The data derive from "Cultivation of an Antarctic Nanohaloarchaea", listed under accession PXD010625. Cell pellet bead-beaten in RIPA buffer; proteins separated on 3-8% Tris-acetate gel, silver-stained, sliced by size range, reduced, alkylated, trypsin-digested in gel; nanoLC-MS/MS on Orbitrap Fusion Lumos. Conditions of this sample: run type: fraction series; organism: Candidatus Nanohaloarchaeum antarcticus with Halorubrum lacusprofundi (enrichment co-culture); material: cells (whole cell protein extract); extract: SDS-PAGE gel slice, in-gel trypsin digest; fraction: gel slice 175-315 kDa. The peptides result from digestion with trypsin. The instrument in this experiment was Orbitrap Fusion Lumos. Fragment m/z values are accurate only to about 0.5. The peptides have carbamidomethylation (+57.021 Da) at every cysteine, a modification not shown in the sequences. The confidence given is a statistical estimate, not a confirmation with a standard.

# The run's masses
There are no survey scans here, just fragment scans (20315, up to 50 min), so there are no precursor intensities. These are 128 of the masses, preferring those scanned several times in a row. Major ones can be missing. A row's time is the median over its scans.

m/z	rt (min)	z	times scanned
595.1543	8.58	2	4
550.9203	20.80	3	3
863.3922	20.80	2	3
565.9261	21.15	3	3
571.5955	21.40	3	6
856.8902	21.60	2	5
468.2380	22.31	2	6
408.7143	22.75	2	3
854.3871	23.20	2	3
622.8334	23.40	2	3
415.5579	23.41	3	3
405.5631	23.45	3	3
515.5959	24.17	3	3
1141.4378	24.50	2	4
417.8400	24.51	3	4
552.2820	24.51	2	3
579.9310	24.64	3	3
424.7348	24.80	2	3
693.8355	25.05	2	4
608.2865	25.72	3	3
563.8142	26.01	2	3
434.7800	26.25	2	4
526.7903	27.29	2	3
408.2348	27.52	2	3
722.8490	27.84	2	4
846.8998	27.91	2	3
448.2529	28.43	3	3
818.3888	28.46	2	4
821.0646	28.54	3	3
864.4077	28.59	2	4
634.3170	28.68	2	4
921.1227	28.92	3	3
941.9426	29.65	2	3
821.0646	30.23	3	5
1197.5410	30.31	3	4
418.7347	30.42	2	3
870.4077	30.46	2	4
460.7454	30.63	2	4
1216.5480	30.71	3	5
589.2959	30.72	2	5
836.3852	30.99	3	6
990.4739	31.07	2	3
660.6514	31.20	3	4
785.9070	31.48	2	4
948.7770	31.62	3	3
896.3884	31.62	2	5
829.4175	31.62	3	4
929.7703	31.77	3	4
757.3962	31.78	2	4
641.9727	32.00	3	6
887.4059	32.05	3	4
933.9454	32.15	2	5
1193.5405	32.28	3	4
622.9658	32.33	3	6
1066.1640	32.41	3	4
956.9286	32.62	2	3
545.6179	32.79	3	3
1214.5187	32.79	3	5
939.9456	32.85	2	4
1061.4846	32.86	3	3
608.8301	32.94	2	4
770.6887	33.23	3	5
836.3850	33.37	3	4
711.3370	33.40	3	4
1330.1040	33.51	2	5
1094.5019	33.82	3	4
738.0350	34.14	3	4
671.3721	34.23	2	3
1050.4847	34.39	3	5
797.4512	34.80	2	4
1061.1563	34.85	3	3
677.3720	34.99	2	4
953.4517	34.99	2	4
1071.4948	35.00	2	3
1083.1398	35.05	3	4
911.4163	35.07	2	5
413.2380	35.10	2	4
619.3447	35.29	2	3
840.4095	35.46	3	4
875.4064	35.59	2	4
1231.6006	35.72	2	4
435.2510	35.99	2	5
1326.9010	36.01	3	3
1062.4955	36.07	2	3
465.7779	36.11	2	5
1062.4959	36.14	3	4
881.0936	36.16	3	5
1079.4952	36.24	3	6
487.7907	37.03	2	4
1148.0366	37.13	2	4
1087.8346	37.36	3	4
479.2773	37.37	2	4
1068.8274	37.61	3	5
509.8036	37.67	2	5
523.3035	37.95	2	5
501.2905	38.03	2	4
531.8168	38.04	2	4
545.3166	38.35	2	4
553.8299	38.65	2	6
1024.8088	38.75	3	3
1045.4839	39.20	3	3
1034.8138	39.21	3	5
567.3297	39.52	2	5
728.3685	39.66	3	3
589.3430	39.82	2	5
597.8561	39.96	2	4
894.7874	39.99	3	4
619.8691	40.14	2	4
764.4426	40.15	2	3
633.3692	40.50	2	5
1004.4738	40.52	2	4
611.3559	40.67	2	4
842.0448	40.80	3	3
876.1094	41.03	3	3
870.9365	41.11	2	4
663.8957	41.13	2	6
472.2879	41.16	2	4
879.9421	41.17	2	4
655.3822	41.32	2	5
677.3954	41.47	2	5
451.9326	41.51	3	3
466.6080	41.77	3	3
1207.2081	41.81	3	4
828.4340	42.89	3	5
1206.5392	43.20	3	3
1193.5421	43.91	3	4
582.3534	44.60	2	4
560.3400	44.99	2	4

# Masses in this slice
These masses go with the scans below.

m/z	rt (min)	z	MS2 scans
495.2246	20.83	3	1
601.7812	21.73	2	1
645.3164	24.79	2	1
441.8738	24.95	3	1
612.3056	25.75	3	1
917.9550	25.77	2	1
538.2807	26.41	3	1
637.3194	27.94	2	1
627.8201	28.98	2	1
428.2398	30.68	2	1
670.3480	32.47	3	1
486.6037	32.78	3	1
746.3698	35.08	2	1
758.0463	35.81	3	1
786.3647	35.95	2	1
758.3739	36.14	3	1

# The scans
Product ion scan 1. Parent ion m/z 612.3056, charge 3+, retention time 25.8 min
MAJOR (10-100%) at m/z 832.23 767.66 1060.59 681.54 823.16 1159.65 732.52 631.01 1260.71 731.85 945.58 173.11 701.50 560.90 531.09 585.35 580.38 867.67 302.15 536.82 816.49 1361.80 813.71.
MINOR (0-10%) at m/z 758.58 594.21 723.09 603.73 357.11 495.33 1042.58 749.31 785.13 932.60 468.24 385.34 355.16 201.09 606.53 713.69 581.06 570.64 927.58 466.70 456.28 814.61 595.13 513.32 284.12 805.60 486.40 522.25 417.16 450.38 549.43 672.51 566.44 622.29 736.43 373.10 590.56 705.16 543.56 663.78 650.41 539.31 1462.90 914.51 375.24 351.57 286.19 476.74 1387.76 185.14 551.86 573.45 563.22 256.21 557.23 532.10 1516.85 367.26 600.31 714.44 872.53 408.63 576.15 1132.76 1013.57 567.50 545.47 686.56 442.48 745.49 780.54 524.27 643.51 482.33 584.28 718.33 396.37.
Labelled peaks:
  375.24 y3
  701.50 y6
  816.49 y7
  945.58 y8
  1060.59 y9
  531.09 y9++
  1159.65 y10
  580.38 y10++
  1260.71 y11
  631.01 y11++
  1361.80 y12
  681.54 y12++
  1462.90 y13
  731.85 y13++
  767.66 y14++
  832.23 y15++
  867.67 y16++
  173.11 b2
  302.15 b3
  780.54 b15++
  513.32 y4-H2O
  927.58 y8-H2O
  1042.58 y9-H2O
  723.09 y13-H2O++
  1516.85 y14-NH3
  758.58 y14-H2O++
  823.16 y15-H2O++
  456.28 b5-H2O
Call: TAEATTTVDEDGIRVEK (confidence 99%)

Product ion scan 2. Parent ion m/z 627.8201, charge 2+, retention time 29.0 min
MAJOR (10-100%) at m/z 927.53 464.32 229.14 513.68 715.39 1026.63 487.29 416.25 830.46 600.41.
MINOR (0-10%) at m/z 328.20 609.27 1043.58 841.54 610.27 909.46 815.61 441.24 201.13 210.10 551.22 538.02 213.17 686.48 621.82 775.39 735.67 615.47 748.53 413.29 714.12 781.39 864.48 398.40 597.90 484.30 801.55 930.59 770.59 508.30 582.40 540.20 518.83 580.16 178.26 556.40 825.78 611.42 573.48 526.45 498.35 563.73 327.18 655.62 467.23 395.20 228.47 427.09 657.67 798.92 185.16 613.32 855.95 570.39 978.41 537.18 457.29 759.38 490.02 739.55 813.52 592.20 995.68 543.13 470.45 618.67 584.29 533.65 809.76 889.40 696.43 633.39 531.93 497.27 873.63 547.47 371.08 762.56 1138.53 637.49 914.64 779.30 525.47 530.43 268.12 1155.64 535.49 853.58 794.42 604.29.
Labelled peaks:
  416.25 y4
  487.29 y5
  600.41 y6
  715.39 y7
  830.46 y8
  927.53 y9
  464.32 y9++
  1026.63 y10
  513.68 y10++
  229.14 b2
  328.20 b3
  540.20 b5
  582.40 y6-H2O
  909.46 y9-H2O
  201.13 a2
Call: VEVPDDLAPSGR (confidence 99%)

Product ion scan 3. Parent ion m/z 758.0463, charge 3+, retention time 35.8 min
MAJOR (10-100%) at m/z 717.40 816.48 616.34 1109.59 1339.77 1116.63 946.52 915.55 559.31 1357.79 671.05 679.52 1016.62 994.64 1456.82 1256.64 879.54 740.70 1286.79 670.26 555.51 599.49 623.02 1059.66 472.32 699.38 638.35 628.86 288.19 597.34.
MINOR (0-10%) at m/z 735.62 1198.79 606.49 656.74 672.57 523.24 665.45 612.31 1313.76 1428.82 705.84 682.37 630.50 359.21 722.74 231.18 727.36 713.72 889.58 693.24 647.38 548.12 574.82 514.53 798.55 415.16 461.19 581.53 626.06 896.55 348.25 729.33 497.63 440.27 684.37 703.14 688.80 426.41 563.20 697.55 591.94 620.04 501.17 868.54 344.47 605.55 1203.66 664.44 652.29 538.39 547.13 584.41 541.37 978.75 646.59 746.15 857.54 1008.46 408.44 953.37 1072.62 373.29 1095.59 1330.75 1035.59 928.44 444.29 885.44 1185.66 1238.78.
Labelled peaks:
  348.25 y4
  559.31 y6
  616.34 y7
  717.40 y8
  816.48 y9
  915.55 y10
  1016.62 y11
  697.55 y14++
  472.32 b4
  879.54 b7
  440.27 b7++
  994.64 b8
  1109.59 b9
  555.51 b9++
  1256.64 b10
  628.86 b10++
  1357.79 b11
  679.52 b11++
  1456.82 b12
  857.54 b15++
  798.55 y9-H2O
  359.21 b3 or y8++
  699.38 y8-H2O or b6-NH3
Call: TTRIPFYDDFTVVTGPNGSGK (confidence 99%)

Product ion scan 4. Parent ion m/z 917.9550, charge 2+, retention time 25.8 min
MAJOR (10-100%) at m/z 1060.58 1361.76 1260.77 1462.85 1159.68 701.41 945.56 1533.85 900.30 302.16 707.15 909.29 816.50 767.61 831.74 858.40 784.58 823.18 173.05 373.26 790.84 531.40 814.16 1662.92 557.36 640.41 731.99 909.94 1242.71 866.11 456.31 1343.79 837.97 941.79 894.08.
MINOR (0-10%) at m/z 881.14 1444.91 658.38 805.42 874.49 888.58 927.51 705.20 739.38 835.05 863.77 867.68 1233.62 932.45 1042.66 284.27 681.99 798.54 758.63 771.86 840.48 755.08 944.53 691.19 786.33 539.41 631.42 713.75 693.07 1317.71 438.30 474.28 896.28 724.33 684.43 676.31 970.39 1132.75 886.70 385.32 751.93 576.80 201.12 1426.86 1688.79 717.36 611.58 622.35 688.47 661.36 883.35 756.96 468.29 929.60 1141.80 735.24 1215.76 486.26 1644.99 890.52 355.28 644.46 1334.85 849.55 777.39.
The same neutral mass as scan 1, at another charge and at about the same time. Shared peaks include scan 1's y9, y10, y11, y12, y13, y13++, y14++ and y16++.
Labelled peaks:
  531.40 y4
  644.46 y5
  701.41 y6
  816.50 y7
  945.56 y8
  1060.58 y9
  1159.68 y10
  1260.77 y11
  1361.76 y12
  1462.85 y13
  731.99 y13++
  1533.85 y14
  767.61 y14++
  1662.92 y15
  867.68 y16++
  173.05 b2
  302.16 b3
  373.26 b4
  474.28 b5
  676.31 b7
  890.52 b9
  1688.79 b16
  684.43 y6-NH3
  798.54 y7-H2O
  927.51 y8-H2O
  1042.66 y9-H2O
  1242.71 y11-H2O
  1343.79 y12-H2O
  1644.99 y15-H2O
  823.18 y15-H2O++
  284.27 b3-H2O
  355.28 b4-H2O
  456.31 b5-H2O
  557.36 b6-H2O
  658.38 b7-H2O
  909.29 prec-H2O++
Call: TAEATTTVDEDGIRVEK (confidence 99%)

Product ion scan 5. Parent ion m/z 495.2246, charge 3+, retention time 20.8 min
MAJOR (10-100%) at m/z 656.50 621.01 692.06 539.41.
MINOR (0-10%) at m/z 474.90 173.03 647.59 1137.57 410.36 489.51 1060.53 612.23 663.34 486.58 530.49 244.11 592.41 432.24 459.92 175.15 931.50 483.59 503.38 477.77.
Labelled peaks:
  175.15 y1
  432.24 y4
  663.34 y6
  410.36 y7++
  474.90 y8++
  539.41 y9++
  621.01 y10++
  656.50 y11++
  692.06 y12++
  173.03 b2
  244.11 b3
  647.59 y11-H2O++
Call: TAAYEERCAAGER (confidence 99%)

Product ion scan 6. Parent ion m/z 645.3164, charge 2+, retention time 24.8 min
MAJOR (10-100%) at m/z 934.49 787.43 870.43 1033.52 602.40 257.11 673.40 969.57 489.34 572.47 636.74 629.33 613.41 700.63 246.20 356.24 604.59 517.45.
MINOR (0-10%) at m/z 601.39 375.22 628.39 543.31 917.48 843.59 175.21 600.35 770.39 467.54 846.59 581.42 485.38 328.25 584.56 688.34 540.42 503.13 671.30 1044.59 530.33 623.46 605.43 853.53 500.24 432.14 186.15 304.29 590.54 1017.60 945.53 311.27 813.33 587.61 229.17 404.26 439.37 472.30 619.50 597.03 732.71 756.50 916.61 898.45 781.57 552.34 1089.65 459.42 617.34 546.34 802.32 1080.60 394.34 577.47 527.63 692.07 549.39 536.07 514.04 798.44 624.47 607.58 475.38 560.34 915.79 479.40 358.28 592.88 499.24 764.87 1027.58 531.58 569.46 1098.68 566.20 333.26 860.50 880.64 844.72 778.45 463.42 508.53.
Labelled peaks:
  175.21 y1
  246.20 y2
  375.22 y3
  489.34 y4
  602.40 y5
  673.40 y6
  787.43 y7
  934.49 y8
  1033.52 y9
  517.45 y9++
  257.11 b3
  356.24 b4
  617.34 b6
  688.34 b7
  1044.59 b10
  472.30 y4-NH3
  770.39 y7-NH3
  917.48 y8-NH3
  572.47 y10-H2O++
  600.35 b6-NH3
  671.30 b7-NH3
  898.45 b9-NH3
  1027.58 b10-NH3
Call: AGQVM(+15.99)NALNEAR (confidence 99%)

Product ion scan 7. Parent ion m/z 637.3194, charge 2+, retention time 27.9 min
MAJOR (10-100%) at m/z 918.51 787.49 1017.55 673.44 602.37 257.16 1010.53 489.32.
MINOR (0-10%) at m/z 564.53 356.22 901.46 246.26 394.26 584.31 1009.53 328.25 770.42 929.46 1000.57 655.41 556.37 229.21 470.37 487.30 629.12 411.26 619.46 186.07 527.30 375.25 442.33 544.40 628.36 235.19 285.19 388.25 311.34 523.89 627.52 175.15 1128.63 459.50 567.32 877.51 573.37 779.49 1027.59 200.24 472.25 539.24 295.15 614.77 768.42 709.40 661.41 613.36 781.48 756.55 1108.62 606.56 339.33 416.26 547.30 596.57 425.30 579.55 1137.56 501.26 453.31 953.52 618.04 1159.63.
Against scan 6, the neutral mass is about 15.99 Da lighter. Shared peaks include scan 6's b3, b4, y2, y3, y4, y5, y6 and y7. Shifted by that mass: scan 6's y8 to 918.51, y9 to 1017.55.
Labelled peaks:
  246.26 y2
  375.25 y3
  489.32 y4
  602.37 y5
  673.44 y6
  787.49 y7
  394.26 y7++
  918.51 y8
  1017.55 y9
  257.16 b3
  356.22 b4
  487.30 b5
  770.42 y7-NH3
  901.46 y8-NH3
  564.53 y10-H2O++
  470.37 b5-NH3
  1010.53 b10-H2O
  328.25 a4
  628.36 prec-H2O++
Call: AGQVMNALNEAR (confidence 99%)

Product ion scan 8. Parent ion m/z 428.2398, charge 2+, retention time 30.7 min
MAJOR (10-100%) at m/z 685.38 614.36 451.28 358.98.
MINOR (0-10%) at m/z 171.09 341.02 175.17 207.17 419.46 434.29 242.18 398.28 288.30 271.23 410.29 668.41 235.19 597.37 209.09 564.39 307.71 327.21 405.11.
Labelled peaks:
  175.17 y1
  288.30 y2
  451.28 y3
  614.36 y4
  685.38 y5
  171.09 b2
  242.18 b3
  271.23 y2-NH3
  434.29 y3-NH3
  419.46 prec-H2O++
Call: GIAYYLR (confidence 99%)

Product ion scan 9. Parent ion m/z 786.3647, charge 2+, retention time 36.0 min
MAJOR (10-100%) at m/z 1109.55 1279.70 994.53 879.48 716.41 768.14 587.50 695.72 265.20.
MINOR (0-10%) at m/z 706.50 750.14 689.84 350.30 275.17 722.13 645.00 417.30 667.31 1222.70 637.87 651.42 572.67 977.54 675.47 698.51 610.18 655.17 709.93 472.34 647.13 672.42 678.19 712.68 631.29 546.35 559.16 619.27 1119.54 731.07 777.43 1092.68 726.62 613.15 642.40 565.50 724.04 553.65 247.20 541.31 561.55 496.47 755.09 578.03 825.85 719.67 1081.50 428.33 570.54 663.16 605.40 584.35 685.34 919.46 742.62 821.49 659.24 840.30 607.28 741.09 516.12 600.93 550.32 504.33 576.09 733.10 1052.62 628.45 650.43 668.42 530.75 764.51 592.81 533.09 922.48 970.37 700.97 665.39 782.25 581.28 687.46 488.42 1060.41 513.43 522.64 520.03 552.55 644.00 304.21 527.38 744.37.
Labelled peaks:
  472.34 y4
  587.50 y5
  716.41 y6
  879.48 y7
  994.53 y8
  1109.55 y9
  1222.70 y10
  1279.70 y11
  722.13 y12++
  350.30 b3
  698.51 y6-H2O
  977.54 y8-NH3
  275.17 b2-H2O
  265.20 a2
  550.32 a5
Call: EYGIDDYEDLIAR (confidence 99%)

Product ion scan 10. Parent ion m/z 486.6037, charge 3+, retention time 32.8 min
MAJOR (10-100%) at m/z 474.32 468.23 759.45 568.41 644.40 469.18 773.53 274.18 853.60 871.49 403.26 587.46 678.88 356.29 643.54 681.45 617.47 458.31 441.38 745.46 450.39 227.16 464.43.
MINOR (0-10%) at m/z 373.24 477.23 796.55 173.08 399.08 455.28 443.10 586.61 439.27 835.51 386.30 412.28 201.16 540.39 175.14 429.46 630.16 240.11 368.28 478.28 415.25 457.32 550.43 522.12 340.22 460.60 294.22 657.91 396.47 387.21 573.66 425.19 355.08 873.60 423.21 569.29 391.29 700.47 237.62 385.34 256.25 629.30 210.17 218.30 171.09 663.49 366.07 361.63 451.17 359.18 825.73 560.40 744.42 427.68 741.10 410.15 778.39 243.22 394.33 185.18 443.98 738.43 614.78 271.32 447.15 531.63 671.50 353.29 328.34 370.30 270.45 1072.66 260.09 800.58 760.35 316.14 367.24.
Labelled peaks:
  175.14 y1
  274.18 y2
  403.26 y3
  474.32 y4
  587.46 y5
  644.40 y6
  759.45 y7
  1072.66 y10
  201.16 b2
  871.49 b9
  256.25 y2-H2O
  457.32 y4-NH3
  240.11 b3-H2O
  368.28 b4-H2O
  455.28 b5-H2O
  568.41 b6-H2O
  681.45 b7-H2O
  173.08 a2
  760.35 y7 isotope
Call: EAGKSLLDGIAEVR (confidence 99%)

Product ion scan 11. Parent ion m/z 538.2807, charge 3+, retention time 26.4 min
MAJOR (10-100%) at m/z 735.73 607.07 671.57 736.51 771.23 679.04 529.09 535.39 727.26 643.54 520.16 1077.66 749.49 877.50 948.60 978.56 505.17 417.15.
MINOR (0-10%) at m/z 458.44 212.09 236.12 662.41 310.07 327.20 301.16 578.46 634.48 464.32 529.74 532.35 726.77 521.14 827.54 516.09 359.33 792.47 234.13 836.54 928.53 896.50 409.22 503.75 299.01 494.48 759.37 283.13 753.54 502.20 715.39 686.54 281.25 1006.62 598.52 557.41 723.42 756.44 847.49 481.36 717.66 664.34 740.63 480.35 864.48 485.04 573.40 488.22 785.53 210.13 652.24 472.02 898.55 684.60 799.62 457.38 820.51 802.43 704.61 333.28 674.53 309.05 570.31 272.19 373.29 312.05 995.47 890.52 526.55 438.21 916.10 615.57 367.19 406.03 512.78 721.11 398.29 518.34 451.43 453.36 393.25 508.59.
Labelled peaks:
  359.33 y3
  458.44 y4
  557.41 y5
  686.54 y6
  898.55 y8
  607.07 y11++
  671.57 y12++
  735.73 y13++
  771.23 y14++
  272.19 b3
  715.39 b7
  464.32 b9++
  529.09 b10++
  662.41 y12-H2O++
  578.46 b11++ or y10++
Call: AAEEGTRPDEVVLAR (confidence 99%)

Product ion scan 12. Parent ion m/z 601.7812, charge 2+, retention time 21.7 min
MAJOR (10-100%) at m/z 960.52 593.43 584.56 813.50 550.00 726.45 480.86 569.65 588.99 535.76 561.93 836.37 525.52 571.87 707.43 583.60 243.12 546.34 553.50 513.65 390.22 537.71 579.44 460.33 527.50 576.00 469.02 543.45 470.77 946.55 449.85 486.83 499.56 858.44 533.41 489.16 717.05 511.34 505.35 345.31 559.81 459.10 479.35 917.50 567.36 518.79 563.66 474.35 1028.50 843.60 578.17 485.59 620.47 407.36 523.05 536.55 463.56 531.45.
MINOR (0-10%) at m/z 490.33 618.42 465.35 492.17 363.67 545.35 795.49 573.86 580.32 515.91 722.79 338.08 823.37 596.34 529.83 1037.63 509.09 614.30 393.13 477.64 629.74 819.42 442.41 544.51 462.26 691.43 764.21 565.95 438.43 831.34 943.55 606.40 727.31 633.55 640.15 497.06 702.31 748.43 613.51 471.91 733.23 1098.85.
Labelled peaks:
  345.31 y3
  460.33 y4
  726.45 y6
  813.50 y7
  407.36 y7++
  960.52 y8
  480.86 y8++
  243.12 b2
  390.22 b3
  614.30 b5
  858.44 b7
  1028.50 b9
  943.55 y8-NH3
  596.34 b5-H2O
  727.31 y6 isotope
Call: NQFSHEDVAR (confidence 99%)

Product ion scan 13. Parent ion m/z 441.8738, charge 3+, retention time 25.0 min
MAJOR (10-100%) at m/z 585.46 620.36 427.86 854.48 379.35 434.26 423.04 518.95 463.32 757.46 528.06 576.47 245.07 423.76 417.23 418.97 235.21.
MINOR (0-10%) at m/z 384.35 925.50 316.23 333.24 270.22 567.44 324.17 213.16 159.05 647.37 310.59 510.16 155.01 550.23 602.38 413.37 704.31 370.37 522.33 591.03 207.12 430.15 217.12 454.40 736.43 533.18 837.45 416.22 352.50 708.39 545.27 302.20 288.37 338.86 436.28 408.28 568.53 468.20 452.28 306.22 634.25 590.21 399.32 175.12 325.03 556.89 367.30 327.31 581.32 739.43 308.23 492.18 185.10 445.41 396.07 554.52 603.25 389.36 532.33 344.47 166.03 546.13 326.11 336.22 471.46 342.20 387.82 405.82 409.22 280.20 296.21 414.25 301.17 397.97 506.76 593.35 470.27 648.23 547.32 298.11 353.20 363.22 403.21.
Labelled peaks:
  175.12 y1
  333.24 y3
  434.26 y4
  620.36 y5
  757.46 y6
  379.35 y6++
  854.48 y7
  427.86 y7++
  925.50 y8
  463.32 y8++
  528.06 y9++
  585.46 y10++
  423.04 y11+++
  270.22 b3
  399.32 b4
  567.44 b6
  704.31 b7
  316.23 y3-NH3
  602.38 y5-H2O
  739.43 y6-H2O
  418.97 y7-H2O++
  518.95 y9-H2O++
  576.47 y10-H2O++
  452.28 b5-H2O
  159.05 immonium W
  568.53 b6 isotope
  603.25 y5-H2O isotope
Call: GPDEAPHWTTGR (confidence 99%)

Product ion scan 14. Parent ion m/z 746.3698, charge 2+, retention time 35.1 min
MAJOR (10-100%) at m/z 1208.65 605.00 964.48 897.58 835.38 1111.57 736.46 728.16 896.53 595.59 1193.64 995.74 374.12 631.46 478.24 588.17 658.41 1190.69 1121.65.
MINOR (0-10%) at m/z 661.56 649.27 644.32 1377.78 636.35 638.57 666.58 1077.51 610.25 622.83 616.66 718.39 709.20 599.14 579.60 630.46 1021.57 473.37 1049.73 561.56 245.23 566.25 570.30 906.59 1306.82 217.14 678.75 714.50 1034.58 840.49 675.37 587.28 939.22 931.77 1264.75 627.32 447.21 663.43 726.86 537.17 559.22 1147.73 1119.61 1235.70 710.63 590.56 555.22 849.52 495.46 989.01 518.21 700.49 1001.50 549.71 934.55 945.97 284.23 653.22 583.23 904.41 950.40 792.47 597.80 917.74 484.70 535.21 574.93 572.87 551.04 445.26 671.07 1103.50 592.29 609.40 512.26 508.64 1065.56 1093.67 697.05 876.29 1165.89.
Labelled peaks:
  478.24 y4
  736.46 y6
  835.38 y7
  964.48 y8
  1111.57 y9
  1208.65 y10
  605.00 y10++
  661.56 y11++
  284.23 b3
  718.39 y6-H2O
Call: LGIPFEVEESTDR (confidence 95%)

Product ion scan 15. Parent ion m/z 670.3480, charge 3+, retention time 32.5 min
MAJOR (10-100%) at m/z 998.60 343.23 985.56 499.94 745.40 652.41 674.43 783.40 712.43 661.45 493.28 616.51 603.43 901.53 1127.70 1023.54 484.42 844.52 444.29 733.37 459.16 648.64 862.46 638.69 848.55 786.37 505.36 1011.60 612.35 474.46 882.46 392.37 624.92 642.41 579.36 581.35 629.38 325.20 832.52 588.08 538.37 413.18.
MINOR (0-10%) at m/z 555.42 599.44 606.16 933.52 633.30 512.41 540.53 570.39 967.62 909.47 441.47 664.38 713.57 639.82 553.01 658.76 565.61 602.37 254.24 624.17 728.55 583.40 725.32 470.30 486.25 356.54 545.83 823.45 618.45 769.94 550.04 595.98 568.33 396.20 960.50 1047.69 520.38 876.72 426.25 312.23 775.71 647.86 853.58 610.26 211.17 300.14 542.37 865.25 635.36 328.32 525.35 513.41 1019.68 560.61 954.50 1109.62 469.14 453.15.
Labelled peaks:
  474.46 y4
  603.43 y5
  674.43 y6
  745.40 y7
  844.52 y8
  901.53 y9
  998.60 y10
  499.94 y10++
  1127.70 y11
  484.42 b6
  583.40 b7
  712.43 b8
  783.40 b9
  882.46 b10
  1011.60 b11
  1109.62 y11-H2O
  325.20 b4-NH3
  396.20 b5-NH3
  545.83 b12-H2O++
  713.57 b8 isotope
Call: AAQAAAVEAVEPGVAAEAIDR (confidence 99%)

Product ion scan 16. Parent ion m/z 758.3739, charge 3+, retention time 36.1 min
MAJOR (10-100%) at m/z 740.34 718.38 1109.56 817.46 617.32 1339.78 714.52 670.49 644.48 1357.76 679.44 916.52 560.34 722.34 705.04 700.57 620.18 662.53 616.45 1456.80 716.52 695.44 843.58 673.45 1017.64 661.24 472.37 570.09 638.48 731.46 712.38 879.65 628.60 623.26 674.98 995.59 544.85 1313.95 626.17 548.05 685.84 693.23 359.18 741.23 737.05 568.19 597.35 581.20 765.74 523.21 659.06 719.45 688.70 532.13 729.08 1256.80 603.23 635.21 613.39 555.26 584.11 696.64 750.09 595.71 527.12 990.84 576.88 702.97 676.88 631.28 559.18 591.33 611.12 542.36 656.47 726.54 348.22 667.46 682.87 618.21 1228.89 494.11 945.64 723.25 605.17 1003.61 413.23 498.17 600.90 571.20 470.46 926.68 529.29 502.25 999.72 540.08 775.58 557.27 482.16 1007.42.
Relative to scan 3, this peptide measures about 0.98 Da heavier. Shared peaks include that scan's b4, b9, b11, b11++, b12 and y4.
Labelled peaks:
  348.22 y4
  560.34 y6
  617.32 y7
  718.38 y8
  817.46 y9
  916.52 y10
  1017.64 y11
  359.18 b3
  472.37 b4
  716.52 b6
  1109.56 b9
  1357.76 b11
  679.44 b11++
  1456.80 b12
  729.08 b12++
  542.36 y6-H2O
  670.49 b11-H2O++
  618.21 y7 isotope
  719.45 y8 isotope
Call: TTRIPFYDDFTVVTGPN(+0.98)GSGK (confidence 95%)

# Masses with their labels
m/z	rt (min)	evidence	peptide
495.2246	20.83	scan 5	TAAYEERCAAGER
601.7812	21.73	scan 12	NQFSHEDVAR
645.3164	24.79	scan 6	AGQVM(+15.99)NALNEAR
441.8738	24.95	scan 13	GPDEAPHWTTGR
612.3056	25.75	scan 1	TAEATTTVDEDGIRVEK
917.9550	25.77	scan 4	TAEATTTVDEDGIRVEK
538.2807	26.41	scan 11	AAEEGTRPDEVVLAR
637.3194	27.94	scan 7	AGQVMNALNEAR
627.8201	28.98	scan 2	VEVPDDLAPSGR
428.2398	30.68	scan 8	GIAYYLR
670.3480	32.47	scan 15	AAQAAAVEAVEPGVAAEAIDR
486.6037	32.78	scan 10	EAGKSLLDGIAEVR
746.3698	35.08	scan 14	LGIPFEVEESTDR
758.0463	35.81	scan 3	TTRIPFYDDFTVVTGPNGSGK
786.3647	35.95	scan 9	EYGIDDYEDLIAR
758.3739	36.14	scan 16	TTRIPFYDDFTVVTGPN(+0.98)GSGK